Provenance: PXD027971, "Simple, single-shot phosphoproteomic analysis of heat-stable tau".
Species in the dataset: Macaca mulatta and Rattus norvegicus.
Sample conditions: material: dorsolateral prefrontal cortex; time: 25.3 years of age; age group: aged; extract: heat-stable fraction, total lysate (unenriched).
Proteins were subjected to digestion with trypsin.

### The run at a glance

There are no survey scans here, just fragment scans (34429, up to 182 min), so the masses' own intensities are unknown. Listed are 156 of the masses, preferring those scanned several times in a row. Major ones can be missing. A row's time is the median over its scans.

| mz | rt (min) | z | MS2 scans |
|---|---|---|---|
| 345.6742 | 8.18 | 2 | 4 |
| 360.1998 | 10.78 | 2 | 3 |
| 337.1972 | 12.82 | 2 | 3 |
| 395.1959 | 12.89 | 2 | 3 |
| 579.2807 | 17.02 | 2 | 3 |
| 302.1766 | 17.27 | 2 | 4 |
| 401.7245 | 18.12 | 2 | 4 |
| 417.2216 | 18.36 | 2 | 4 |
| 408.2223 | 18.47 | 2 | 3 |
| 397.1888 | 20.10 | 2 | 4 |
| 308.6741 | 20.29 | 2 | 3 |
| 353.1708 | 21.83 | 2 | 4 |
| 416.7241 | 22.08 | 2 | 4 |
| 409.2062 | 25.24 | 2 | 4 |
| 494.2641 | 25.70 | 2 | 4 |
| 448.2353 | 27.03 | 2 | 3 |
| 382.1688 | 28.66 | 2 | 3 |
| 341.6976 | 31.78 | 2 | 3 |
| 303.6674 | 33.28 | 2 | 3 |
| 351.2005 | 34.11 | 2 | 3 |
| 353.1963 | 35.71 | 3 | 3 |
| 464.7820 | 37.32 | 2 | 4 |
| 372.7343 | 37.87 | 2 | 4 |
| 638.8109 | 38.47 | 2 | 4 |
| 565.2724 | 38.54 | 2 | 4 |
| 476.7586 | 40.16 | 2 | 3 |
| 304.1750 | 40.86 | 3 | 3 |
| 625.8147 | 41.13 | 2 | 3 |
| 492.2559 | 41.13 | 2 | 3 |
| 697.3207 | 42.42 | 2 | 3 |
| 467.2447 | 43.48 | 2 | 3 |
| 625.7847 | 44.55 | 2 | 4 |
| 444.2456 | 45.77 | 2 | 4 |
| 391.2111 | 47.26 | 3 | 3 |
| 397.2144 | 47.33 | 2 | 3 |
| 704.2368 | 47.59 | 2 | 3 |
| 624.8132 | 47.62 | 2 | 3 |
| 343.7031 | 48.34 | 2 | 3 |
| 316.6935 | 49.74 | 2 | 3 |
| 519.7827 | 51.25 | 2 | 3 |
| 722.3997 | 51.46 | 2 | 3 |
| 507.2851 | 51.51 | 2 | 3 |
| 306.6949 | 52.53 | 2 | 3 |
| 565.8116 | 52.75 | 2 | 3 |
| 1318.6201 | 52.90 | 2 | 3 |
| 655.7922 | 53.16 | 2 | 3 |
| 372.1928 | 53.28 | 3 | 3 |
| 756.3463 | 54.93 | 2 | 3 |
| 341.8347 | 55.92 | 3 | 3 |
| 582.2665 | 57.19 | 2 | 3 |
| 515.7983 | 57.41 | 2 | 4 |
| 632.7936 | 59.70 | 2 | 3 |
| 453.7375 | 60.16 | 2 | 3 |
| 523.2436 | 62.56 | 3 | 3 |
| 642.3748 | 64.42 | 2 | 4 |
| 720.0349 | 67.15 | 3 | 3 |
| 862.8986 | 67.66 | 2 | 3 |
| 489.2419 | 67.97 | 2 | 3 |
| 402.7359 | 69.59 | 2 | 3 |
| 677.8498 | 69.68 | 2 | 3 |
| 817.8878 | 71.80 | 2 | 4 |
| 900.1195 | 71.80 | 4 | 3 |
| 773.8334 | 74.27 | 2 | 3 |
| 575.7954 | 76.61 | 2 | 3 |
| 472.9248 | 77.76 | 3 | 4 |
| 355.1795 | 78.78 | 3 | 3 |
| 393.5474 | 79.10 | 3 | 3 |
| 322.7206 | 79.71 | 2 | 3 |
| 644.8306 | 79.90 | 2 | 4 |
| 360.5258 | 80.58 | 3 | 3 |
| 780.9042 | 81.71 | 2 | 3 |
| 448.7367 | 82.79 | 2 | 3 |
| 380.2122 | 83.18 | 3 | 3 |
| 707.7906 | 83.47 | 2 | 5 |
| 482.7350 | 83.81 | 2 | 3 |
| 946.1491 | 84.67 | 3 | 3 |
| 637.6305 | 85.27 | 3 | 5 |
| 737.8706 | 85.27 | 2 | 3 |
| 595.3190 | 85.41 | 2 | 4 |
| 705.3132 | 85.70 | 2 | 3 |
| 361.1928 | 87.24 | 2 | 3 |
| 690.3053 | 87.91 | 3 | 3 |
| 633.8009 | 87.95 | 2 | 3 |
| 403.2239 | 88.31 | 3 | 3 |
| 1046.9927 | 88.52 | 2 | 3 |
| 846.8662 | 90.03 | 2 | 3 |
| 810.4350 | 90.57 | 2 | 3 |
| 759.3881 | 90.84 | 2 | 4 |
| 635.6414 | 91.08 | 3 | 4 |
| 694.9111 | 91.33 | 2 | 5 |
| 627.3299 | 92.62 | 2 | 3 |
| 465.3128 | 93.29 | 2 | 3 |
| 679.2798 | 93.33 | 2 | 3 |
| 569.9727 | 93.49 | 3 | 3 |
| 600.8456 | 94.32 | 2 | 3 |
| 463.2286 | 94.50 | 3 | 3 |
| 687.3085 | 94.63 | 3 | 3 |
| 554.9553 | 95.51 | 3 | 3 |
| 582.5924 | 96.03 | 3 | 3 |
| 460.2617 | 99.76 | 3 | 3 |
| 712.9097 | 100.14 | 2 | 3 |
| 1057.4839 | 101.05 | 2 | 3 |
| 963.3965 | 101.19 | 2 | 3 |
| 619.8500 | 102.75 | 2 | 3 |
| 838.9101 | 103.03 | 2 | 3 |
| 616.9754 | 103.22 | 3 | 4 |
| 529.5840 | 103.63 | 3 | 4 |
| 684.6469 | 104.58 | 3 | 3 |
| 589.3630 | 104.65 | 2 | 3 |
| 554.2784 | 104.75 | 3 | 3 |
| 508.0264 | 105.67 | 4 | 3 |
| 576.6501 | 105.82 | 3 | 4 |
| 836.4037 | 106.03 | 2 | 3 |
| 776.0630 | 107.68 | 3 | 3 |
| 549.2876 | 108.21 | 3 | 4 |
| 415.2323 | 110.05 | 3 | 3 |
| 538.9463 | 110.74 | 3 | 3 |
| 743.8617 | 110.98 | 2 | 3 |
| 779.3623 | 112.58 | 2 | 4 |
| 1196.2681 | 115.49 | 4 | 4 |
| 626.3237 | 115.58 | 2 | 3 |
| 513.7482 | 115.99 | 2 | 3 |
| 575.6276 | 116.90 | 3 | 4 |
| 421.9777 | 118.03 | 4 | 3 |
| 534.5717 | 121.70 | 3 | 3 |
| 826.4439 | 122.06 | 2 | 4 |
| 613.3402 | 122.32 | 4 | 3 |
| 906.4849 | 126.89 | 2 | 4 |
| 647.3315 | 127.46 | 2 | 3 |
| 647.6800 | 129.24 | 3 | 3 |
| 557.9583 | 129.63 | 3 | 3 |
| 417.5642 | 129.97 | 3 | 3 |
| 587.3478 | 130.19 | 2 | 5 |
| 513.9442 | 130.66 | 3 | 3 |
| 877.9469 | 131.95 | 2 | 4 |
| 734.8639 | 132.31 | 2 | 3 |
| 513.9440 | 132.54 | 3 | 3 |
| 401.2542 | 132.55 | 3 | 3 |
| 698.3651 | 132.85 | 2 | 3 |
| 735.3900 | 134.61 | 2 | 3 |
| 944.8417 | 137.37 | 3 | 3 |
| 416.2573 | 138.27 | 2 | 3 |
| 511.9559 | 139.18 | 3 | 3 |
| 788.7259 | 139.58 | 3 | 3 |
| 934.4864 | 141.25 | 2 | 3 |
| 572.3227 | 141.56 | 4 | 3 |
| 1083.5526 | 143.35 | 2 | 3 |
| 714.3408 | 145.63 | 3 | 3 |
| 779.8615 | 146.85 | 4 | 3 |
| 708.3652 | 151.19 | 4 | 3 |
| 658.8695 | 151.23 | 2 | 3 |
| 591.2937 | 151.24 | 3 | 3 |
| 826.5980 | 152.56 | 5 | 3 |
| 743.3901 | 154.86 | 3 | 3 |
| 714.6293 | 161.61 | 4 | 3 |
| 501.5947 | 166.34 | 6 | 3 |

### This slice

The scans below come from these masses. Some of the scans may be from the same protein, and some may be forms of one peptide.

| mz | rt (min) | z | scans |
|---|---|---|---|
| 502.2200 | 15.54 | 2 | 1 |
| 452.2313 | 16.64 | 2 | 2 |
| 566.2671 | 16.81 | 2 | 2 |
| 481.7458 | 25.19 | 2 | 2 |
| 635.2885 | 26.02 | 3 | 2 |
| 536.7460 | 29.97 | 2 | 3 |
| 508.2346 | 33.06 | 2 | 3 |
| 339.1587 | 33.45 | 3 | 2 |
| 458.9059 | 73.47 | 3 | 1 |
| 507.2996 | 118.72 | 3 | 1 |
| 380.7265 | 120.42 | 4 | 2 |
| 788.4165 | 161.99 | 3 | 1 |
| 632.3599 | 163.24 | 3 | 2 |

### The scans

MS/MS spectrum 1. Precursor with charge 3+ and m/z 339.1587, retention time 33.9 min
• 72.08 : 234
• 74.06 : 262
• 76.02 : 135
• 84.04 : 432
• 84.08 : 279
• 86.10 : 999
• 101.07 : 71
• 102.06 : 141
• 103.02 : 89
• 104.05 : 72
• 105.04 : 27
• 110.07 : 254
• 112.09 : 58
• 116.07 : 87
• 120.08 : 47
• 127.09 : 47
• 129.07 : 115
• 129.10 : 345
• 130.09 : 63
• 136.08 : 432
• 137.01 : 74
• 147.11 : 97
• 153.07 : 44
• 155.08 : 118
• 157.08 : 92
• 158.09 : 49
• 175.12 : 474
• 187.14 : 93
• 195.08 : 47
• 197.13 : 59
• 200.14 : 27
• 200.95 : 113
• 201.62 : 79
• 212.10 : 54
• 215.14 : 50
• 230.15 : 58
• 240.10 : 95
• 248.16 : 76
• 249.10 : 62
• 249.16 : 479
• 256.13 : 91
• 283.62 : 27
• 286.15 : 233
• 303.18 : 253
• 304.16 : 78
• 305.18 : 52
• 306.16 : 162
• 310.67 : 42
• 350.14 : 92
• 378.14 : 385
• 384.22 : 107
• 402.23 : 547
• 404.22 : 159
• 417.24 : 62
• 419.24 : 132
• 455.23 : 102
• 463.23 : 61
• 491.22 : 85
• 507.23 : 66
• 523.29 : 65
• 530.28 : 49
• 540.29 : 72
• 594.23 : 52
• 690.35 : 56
Peak labels: 175.12 (y1), 303.18 (y2), 404.22 (y3), 507.23 (y4), 158.09 (y1-17), 286.15 (y2-17), 378.14 (b3-18), 491.22 (b4-18), 594.23 (b5-18), 102.06 (a1), 74.06 (immonium T), 84.04 (immonium E-18), 86.10 (immonium L/I), 101.07 (immonium Q), 110.07 (immonium H), 112.09 (immonium R-17)
Likeliest peptide: EEHLCTQR (prob. 98%)
From: Tropomyosin alpha-3 chain isoform 4 (TPM3, H9EN02)

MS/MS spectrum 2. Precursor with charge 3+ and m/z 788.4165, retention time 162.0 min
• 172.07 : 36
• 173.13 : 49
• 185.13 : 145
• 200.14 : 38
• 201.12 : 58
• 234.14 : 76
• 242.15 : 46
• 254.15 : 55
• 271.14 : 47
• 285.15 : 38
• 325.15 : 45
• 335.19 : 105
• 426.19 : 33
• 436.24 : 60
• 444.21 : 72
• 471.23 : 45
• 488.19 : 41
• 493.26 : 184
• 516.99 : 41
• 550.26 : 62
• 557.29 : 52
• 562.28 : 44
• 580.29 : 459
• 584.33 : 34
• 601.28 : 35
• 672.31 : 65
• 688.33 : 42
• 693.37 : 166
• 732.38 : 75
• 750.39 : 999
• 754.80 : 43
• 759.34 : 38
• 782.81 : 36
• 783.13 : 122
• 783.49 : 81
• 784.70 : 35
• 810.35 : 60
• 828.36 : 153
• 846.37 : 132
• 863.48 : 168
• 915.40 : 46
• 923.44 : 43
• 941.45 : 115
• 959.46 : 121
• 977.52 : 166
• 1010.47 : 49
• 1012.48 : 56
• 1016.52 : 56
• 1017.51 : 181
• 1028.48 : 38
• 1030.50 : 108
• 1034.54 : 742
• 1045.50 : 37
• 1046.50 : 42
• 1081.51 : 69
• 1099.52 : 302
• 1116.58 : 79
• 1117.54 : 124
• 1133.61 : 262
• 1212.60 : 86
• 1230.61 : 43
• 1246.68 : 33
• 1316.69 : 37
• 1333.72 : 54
Peak labels: 234.14 (y2), 335.19 (y3), 436.24 (y4), 493.26 (y5), 580.29 (y6), 693.37 (y7), 750.39 (y8), 863.48 (y9), 977.52 (y10), 1034.54 (y11), 1133.61 (y12), 1246.68 (y13), 1333.72 (y14), 185.13 (b2), 242.15 (b3), 444.21 (b5), 557.29 (b6), 672.31 (b7), 759.34 (b8), 846.37 (b9), 959.46 (b10), 1030.50 (b11), 1117.54 (b12), 1230.61 (b13), 562.28 (y6-18), 732.38 (y8-18), 1016.52 (y11-18), 1017.51 (y11-17), 1116.58 (y12-17), 1316.69 (y14-17), 426.19 (b5-18), 828.36 (b9-18), 941.45 (b10-18), 1012.48 (b11-18), 1099.52 (b12-18), 1212.60 (b13-18), 172.07 (int(GN)), 173.13 (int(SL-28)), 201.12 (int(SL)), 271.14 (int(VGN)), 285.15 (int(GNL))
Likeliest peptide: ALGSDLDSSLASLVGNLGISGTTSK (prob. 99%)
From: Clathrin coat assembly protein AP180 (SNAP91, F6VKT2)

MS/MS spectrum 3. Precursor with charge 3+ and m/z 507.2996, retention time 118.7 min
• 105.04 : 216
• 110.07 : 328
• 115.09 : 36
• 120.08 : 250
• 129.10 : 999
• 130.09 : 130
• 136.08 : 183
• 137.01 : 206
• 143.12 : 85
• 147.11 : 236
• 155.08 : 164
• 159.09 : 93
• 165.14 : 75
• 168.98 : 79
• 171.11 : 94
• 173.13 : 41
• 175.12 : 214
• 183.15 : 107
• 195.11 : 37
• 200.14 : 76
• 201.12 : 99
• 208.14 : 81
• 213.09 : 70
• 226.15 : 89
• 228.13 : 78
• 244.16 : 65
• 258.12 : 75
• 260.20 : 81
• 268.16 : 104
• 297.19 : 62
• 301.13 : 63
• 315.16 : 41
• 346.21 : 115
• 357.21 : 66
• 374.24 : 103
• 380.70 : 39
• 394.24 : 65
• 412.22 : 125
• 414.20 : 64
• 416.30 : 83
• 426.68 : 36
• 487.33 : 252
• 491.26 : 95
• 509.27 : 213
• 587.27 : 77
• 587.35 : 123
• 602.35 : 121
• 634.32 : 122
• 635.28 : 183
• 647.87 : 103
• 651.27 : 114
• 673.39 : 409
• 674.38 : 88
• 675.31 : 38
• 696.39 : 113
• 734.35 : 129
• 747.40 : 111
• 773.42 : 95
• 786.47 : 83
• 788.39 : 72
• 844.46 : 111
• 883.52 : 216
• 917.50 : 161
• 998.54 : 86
Peak labels: 147.11 (y1), 260.20 (y2), 374.24 (y3), 487.33 (y4), 244.16 (y4^2), 602.35 (y5), 673.39 (y6), 786.47 (y7), 883.52 (y8), 998.54 (y9), 647.87 (y12^2), 696.39 (y13^2), 226.15 (b2), 394.24 (b4), 129.10 (y1-18), 130.09 (y1-17), 357.21 (y3-17), 491.26 (y9-17^2), 208.14 (b2-18), 297.19 (int(PAK)), 315.16 (int(AKD)), 412.22 (int(PAKD)), 414.20 (int(ADLN)), 509.27 (int(PPAKD))
Likeliest peptide: KPPAKDPLADLNIK (prob. 99%)
From: Clathrin coat assembly protein AP180 (SNAP91, F6VKT2)

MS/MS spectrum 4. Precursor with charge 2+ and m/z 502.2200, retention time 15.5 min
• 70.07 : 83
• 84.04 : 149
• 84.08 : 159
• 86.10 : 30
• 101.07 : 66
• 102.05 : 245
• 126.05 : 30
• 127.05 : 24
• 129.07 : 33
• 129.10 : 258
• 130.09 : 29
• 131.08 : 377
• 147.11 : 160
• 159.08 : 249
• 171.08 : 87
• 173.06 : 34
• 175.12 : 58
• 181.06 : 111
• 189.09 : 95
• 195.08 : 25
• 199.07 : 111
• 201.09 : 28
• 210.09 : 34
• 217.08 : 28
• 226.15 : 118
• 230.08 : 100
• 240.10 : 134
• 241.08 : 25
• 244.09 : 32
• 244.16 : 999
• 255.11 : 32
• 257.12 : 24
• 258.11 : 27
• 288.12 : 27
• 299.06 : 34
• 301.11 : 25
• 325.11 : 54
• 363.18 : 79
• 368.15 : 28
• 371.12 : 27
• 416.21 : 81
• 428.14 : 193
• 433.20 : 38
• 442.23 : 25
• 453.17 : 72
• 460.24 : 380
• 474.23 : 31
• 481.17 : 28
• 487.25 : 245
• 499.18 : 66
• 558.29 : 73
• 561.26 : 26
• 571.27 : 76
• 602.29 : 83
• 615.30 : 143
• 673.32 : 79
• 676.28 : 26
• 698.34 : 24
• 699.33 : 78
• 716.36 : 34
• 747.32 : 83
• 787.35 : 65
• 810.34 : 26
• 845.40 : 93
Peak labels: 147.11 (y1), 244.16 (y2), 416.21 (y4), 487.25 (y5), 558.29 (y6), 615.30 (y7), 787.35 (y9), 217.08 (b2), 129.10 (y1-18), 130.09 (y1-17), 226.15 (y2-18), 199.07 (b2-18), 371.12 (b4-18), 428.14 (b5-18), 499.18 (b6-18), 102.05 (a1), 189.09 (a2), 101.07 (int(GA-28)), 129.07 (int(GA)), 173.06 (int(GD)), 230.08 (int(GDG)), 244.09 (int(DGA)), 257.12 (int(GAAG)), 301.11 (int(GDGA)), 70.07 (immonium P), 84.04 (immonium E-18), 84.08 (immonium K-17)
Likeliest peptide: ESGDGAAGDPK (prob. 99%)
From: PDGFA associated protein 1 (PDAP1, F7BKG0)
Likely also present: SAEQQPSEK (2+), giving 159.08 (b2), 288.12 (b3), 363.18 (y3), 460.24 (y4), 716.36 (y6), 845.40 (y7)

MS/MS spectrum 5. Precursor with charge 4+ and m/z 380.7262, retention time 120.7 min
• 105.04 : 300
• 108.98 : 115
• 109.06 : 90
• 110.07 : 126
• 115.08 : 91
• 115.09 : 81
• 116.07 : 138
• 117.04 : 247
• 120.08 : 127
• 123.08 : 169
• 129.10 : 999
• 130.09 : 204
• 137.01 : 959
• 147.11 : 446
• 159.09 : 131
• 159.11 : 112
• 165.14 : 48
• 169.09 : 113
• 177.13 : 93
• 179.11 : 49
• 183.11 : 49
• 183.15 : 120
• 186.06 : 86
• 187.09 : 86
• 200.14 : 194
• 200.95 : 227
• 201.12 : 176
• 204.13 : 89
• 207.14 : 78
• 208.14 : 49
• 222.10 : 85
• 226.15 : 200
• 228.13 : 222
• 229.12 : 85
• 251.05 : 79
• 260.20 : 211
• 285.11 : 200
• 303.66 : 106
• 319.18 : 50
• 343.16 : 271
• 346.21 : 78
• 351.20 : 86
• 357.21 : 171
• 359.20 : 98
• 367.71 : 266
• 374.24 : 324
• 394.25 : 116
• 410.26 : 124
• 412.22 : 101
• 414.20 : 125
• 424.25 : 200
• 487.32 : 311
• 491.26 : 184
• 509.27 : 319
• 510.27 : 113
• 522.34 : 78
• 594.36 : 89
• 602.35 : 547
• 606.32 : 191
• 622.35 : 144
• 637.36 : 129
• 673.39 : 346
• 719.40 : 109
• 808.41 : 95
The same neutral mass as scan 3, in a different charge state, but 2 min later. The peaks in common include that scan's b2, b4, y1, y2, y3, y4, y5 and y6.
Peak labels: 147.11 (y1), 260.20 (y2), 374.24 (y3), 487.32 (y4), 602.35 (y5), 673.39 (y6), 226.15 (b2), 394.25 (b4), 522.34 (b5), 637.36 (b6), 319.18 (b6^2), 367.71 (b7^2), 424.25 (b8^2), 129.10 (y1-18), 130.09 (y1-17), 357.21 (y3-17), 208.14 (b2-18), 359.20 (b7-17^2), 343.16 (int(DLN)), 412.22 (int(PAKD)), 414.20 (int(ADLN)), 509.27 (int(PPAKD)), 606.32 (int(PPAKDP)), 622.35 (int(PAKDPL))
Likeliest peptide: KPPAKDPLADLNIK (prob. 99%)
From: Clathrin coat assembly protein AP180 (SNAP91, F6VKT2)

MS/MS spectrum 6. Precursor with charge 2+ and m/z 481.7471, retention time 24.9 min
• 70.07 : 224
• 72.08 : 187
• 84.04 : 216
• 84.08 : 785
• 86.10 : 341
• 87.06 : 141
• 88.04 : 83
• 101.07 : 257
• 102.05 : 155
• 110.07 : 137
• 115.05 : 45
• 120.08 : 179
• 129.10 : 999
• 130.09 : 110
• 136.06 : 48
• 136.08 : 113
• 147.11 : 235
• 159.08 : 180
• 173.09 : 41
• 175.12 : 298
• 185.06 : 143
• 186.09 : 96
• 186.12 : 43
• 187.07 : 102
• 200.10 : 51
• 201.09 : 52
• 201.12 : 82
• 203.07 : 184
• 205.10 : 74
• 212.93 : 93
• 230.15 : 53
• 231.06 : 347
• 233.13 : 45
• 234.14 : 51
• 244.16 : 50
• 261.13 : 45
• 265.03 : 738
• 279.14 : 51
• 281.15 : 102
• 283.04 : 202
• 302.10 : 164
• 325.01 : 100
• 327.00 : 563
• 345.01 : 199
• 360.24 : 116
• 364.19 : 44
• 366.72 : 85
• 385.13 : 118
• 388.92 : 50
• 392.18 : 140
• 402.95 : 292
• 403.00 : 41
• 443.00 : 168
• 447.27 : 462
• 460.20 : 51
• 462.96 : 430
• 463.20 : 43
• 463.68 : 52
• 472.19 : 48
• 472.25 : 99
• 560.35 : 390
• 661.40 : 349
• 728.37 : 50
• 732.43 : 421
Peak labels: 175.12 (y1), 360.24 (y3), 447.27 (y4), 560.35 (y5), 661.40 (y6), 732.43 (y7), 366.72 (y7^2), 231.06 (b2), 302.10 (b3), 385.13 (b4-18), 88.04 (a1), 203.07 (a2), 84.08 (immonium K-17), 86.10 (immonium L/I)
Likeliest peptide: DDATLSGKR (prob. 99%)
From: PDGFA associated protein 1 (PDAP1, F7BKG0)

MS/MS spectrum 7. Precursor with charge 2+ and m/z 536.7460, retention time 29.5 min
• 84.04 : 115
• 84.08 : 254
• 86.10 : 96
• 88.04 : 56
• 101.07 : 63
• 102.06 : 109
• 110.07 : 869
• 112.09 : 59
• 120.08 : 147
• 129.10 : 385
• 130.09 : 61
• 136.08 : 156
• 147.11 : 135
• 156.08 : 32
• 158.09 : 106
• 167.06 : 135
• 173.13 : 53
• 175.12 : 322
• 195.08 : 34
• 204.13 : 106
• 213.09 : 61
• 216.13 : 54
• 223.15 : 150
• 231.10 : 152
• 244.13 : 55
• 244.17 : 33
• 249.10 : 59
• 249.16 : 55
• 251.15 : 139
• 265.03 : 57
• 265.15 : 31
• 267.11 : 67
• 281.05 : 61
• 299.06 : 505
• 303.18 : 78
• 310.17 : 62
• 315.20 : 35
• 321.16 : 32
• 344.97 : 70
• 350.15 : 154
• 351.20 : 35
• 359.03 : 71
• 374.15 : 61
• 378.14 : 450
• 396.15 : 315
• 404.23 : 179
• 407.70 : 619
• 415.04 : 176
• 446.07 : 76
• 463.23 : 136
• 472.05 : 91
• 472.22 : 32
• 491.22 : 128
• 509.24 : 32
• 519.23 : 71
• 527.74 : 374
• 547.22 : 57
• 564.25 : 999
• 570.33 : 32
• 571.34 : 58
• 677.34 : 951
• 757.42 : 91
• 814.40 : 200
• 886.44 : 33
Relative to scan 1, this peptide measures about 57.02 Da heavier. Shared peaks include that scan's y1, y2 and y3. Shifted by that mass: that scan's y4 to 564.25.
Peak labels: 175.12 (y1), 303.18 (y2), 404.23 (y3), 564.25 (y4), 677.34 (y5), 814.40 (y6), 407.70 (y6^2), 472.22 (y7^2), 396.15 (b3), 509.24 (b4), 158.09 (y1-17), 547.22 (y4-17), 378.14 (b3-18), 491.22 (b4-18), 102.06 (a1), 231.10 (a2), 527.74 (parent-18^2), 223.15 (int(HL-28)), 249.10 (int(EH-18)), 251.15 (int(HL)), 267.11 (int(EH)), 84.04 (immonium E-18), 86.10 (immonium L/I), 101.07 (immonium Q), 110.07 (immonium H), 112.09 (immonium R-17)
Likeliest peptide: EEHLC[+57.0215]TQR (prob. 99%)
From: Tropomyosin alpha-3 chain isoform 4 (TPM3, H9EN02)

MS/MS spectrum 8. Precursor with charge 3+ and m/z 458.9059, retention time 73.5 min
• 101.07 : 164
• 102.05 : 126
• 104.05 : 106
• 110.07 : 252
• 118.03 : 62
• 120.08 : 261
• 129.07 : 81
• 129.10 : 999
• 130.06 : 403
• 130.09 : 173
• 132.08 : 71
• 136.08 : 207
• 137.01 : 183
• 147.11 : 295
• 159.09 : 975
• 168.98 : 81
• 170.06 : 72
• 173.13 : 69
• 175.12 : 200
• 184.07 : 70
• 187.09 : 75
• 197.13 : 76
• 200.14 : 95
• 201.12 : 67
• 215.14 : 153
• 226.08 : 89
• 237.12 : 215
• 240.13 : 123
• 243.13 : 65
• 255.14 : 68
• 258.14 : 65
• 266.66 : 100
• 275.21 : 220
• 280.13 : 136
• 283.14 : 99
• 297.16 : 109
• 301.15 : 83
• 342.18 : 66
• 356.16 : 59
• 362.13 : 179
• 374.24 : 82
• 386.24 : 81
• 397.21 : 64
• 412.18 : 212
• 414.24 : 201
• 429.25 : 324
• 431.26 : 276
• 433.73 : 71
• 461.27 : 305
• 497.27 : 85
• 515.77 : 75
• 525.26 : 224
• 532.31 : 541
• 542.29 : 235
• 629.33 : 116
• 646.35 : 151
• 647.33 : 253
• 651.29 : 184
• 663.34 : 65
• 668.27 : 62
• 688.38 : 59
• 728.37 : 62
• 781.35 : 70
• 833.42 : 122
Peak labels: 147.11 (y1), 275.21 (y2), 461.27 (y4), 532.31 (y5), 266.66 (y5^2), 647.33 (y6), 833.42 (y7), 301.15 (b3), 414.24 (b4), 542.29 (b5), 728.37 (b6), 129.10 (y1-18), 130.09 (y1-17), 386.24 (y3-18), 258.14 (y5-17^2), 629.33 (y6-18), 283.14 (b3-18), 397.21 (b4-17), 525.26 (b5-17), 101.07 (immonium Q), 102.05 (immonium E), 159.09 (immonium W)
Likeliest peptide: KGDLQWN[+0.9840]AGEKK (prob. 99%)
From: Clathrin coat assembly protein AP180 (SNAP91, F6VKT2)

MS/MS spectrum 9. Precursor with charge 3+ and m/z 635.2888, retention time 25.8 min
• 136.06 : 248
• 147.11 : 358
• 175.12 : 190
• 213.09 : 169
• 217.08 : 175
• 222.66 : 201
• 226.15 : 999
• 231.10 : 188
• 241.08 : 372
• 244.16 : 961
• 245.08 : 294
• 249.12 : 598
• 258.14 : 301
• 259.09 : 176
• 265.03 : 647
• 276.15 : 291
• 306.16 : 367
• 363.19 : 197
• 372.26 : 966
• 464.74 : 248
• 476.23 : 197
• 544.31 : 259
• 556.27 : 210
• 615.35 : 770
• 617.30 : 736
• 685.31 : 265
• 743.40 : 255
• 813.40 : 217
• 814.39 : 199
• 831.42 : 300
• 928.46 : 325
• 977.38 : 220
Peak labels: 147.11 (y1), 372.26 (y3), 544.31 (y5), 615.35 (y6), 259.09 (b2), 241.08 (b2-18), 231.10 (a2)
Likeliest peptide: EEEEQKESGDGAAGDPKK (prob. 90%)
From: PDGFA associated protein 1 (PDAP1, F7BKG0)

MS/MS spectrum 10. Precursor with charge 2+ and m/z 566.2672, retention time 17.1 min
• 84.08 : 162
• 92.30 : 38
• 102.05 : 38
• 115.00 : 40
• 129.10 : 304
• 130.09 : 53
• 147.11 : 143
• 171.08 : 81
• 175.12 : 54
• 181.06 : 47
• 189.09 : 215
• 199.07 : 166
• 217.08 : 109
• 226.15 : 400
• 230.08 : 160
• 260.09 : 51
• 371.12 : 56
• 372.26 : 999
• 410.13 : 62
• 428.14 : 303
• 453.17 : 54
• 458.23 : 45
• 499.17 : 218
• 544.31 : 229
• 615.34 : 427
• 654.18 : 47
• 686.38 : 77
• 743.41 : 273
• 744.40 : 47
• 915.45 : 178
Compared with scan 4, this peptide measures about 128.09 Da heavier. The peaks in common include that scan's b2 and y1. Shifted by that mass: that scan's y2 to 372.26 (y3 here), y4 to 544.31 (y5 here), y5 to 615.34 (y6 here), y6 to 686.38 (y7 here), y7 to 743.41 (y8 here).
Peak labels: 147.11 (y1), 372.26 (y3), 544.31 (y5), 615.34 (y6), 686.38 (y7), 743.41 (y8), 915.45 (y10), 458.23 (y10^2), 217.08 (b2), 129.10 (y1-18), 130.09 (y1-17), 199.07 (b2-18), 371.12 (b4-18), 428.14 (b5-18), 499.17 (b6-18), 102.05 (a1), 189.09 (a2), 226.15 (int(PK)), 230.08 (int(GDG)), 260.09 (int(SGD)), 84.08 (immonium K-17)
Likeliest peptide: ESGDGAAGDPKK (prob. 99%)
From: PDGFA associated protein 1 (PDAP1, F7BKG0)

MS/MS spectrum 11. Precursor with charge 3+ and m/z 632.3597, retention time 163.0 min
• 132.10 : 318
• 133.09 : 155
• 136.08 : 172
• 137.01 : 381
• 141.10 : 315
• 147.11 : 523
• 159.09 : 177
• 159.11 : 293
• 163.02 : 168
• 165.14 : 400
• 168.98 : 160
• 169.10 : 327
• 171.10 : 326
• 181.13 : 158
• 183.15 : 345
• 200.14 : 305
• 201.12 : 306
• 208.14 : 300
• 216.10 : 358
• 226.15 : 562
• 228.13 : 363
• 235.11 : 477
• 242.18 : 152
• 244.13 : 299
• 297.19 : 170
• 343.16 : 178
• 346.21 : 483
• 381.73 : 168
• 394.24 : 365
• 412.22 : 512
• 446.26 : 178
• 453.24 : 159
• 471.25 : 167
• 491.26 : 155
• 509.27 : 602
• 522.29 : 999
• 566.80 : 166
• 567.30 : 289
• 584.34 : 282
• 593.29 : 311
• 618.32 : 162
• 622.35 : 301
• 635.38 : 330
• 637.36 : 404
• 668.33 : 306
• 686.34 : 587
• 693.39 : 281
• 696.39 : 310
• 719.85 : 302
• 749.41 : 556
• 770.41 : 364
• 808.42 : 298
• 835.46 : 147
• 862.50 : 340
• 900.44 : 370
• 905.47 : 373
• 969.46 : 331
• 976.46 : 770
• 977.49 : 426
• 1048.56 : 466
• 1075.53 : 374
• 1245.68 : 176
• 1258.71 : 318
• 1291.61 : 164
Relative to scan 3, the neutral mass is about 375.18 Da heavier. The peaks in common include that scan's b2 and b4. Moved by the same mass: that scan's y1 to 522.29 (y4 here), y2 to 635.38 (y5 here), y3 to 749.41 (y6 here), y4 to 862.50 (y7 here), y6 to 1048.56 (y9 here).
Peak labels: 132.10 (y1), 522.29 (y4), 635.38 (y5), 749.41 (y6), 862.50 (y7), 1048.56 (y9), 1258.71 (y11), 835.46 (y15^2), 226.15 (b2), 394.24 (b4), 637.36 (b6), 208.14 (b2-18), 297.19 (int(PAK)), 343.16 (int(DLN)), 412.22 (int(PAKD)), 471.25 (int(NIKD)), 509.27 (int(PPAKD)), 622.35 (int(PAKDPL))
Likeliest peptide: KPPAKDPLADLNIKDFL (prob. 98%)
From: Clathrin coat assembly protein AP180 (SNAP91, F6VKT2)

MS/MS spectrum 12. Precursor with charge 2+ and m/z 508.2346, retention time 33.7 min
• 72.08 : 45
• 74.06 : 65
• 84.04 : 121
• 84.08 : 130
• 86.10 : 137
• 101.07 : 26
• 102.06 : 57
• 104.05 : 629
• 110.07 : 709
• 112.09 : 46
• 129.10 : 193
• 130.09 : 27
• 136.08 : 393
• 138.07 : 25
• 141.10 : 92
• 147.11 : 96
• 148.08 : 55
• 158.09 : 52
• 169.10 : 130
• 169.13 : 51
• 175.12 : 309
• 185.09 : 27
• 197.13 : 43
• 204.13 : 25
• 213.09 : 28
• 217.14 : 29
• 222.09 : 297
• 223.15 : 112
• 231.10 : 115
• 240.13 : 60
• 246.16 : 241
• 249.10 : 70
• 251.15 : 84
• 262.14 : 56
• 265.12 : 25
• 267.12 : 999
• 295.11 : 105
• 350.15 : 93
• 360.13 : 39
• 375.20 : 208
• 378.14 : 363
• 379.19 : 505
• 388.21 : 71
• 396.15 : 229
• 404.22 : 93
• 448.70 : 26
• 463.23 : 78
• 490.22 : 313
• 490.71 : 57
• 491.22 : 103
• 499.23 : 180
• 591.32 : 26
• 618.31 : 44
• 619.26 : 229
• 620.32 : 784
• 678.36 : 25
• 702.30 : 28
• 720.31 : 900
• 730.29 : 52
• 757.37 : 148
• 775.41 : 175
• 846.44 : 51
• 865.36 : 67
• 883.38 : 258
Against scan 7, the neutral mass is about 57.02 Da lighter. Shared peaks include scan 7's b3, y1 and y3. Shifted by that mass, divided by the ion's charge: that scan's y5 to 620.32, y6 to 757.37, y6^2 to 379.19.
Peak labels: 175.12 (y1), 404.22 (y3), 620.32 (y5), 757.37 (y6), 379.19 (y6^2), 396.15 (b3), 158.09 (y1-17), 378.14 (b3-18), 491.22 (b4-18), 102.06 (a1), 231.10 (a2), 499.23 (parent-18^2), 74.06 (immonium T), 84.04 (immonium E-18), 86.10 (immonium L/I), 101.07 (immonium Q), 110.07 (immonium H), 112.09 (immonium R-17)
Likeliest peptide: EEHLCTQR (prob. 90%)
From: Tropomyosin alpha-3 chain isoform 4 (TPM3, H9EN02)

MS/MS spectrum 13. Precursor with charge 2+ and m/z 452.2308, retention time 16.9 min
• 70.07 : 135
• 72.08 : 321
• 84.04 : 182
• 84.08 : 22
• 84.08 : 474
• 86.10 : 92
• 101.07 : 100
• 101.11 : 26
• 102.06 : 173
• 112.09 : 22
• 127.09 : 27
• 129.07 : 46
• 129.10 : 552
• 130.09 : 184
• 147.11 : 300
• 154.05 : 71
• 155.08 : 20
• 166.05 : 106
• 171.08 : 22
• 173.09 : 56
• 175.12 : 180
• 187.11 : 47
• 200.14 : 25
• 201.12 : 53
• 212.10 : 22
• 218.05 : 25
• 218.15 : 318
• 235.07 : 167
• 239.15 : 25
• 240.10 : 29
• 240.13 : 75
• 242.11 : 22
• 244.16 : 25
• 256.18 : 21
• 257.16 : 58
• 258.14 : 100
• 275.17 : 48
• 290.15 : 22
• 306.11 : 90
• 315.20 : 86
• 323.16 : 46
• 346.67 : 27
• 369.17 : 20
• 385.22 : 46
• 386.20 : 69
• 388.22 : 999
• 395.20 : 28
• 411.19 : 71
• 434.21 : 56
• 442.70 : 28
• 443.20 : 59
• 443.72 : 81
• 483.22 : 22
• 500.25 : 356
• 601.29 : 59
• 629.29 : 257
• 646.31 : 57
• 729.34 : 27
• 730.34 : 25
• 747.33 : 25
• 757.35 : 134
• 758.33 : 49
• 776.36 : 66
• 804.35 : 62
Peak labels: 147.11 (y1), 275.17 (y2), 256.18 (b2), 385.22 (b3), 500.25 (b4), 629.29 (b5), 757.35 (b6), 129.10 (y1-18), 130.09 (y1-17), 257.16 (y2-18), 258.14 (y2-17), 386.20 (y3-18), 729.34 (y6-18), 239.15 (b2-17), 483.22 (b4-17), 242.11 (b4-17^2), 601.29 (a5), 443.72 (parent-17^2), 72.08 (immonium V), 84.04 (immonium E-18), 84.08 (immonium K-17), 101.07 (immonium Q), 101.11 (immonium K), 102.06 (immonium E), 112.09 (immonium R-17)
Likeliest peptide: RVEDEQK (prob. 85%); else anything else (prob. 15%)

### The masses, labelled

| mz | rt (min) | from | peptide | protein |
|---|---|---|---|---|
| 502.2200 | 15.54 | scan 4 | ESGDGAAGDPK | PDAP1 |
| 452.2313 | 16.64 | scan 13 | RVEDEQK | - |
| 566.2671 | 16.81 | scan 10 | ESGDGAAGDPKK | PDAP1 |
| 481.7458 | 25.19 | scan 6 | DDATLSGKR | PDAP1 |
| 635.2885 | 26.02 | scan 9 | EEEEQKESGDGAAGDPKK | PDAP1 |
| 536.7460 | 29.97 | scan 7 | EEHLC[+57.0215]TQR | TPM3 |
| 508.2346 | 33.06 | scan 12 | EEHLCTQR | TPM3 |
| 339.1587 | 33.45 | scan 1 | EEHLCTQR | TPM3 |
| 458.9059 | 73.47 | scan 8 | KGDLQWN[+0.9840]AGEKK | SNAP91 |
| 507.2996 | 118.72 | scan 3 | KPPAKDPLADLNIK | SNAP91 |
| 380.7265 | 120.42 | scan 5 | KPPAKDPLADLNIK | SNAP91 |
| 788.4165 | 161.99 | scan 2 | ALGSDLDSSLASLVGNLGISGTTSK | SNAP91 |
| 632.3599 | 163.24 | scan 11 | KPPAKDPLADLNIKDFL | SNAP91 |

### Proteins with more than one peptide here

- Scans 2, 3, 5, 8 and 11: 4 peptides of Clathrin coat assembly protein AP180 (SNAP91, F6VKT2). These scans cover residues 752-788 and 891-907 of its 907 residues.
- Scans 4, 6, 9 and 10: 4 peptides of PDGFA associated protein 1 (PDAP1, F7BKG0). These scans cover residues 46-63 and 175-183 of its 191 residues.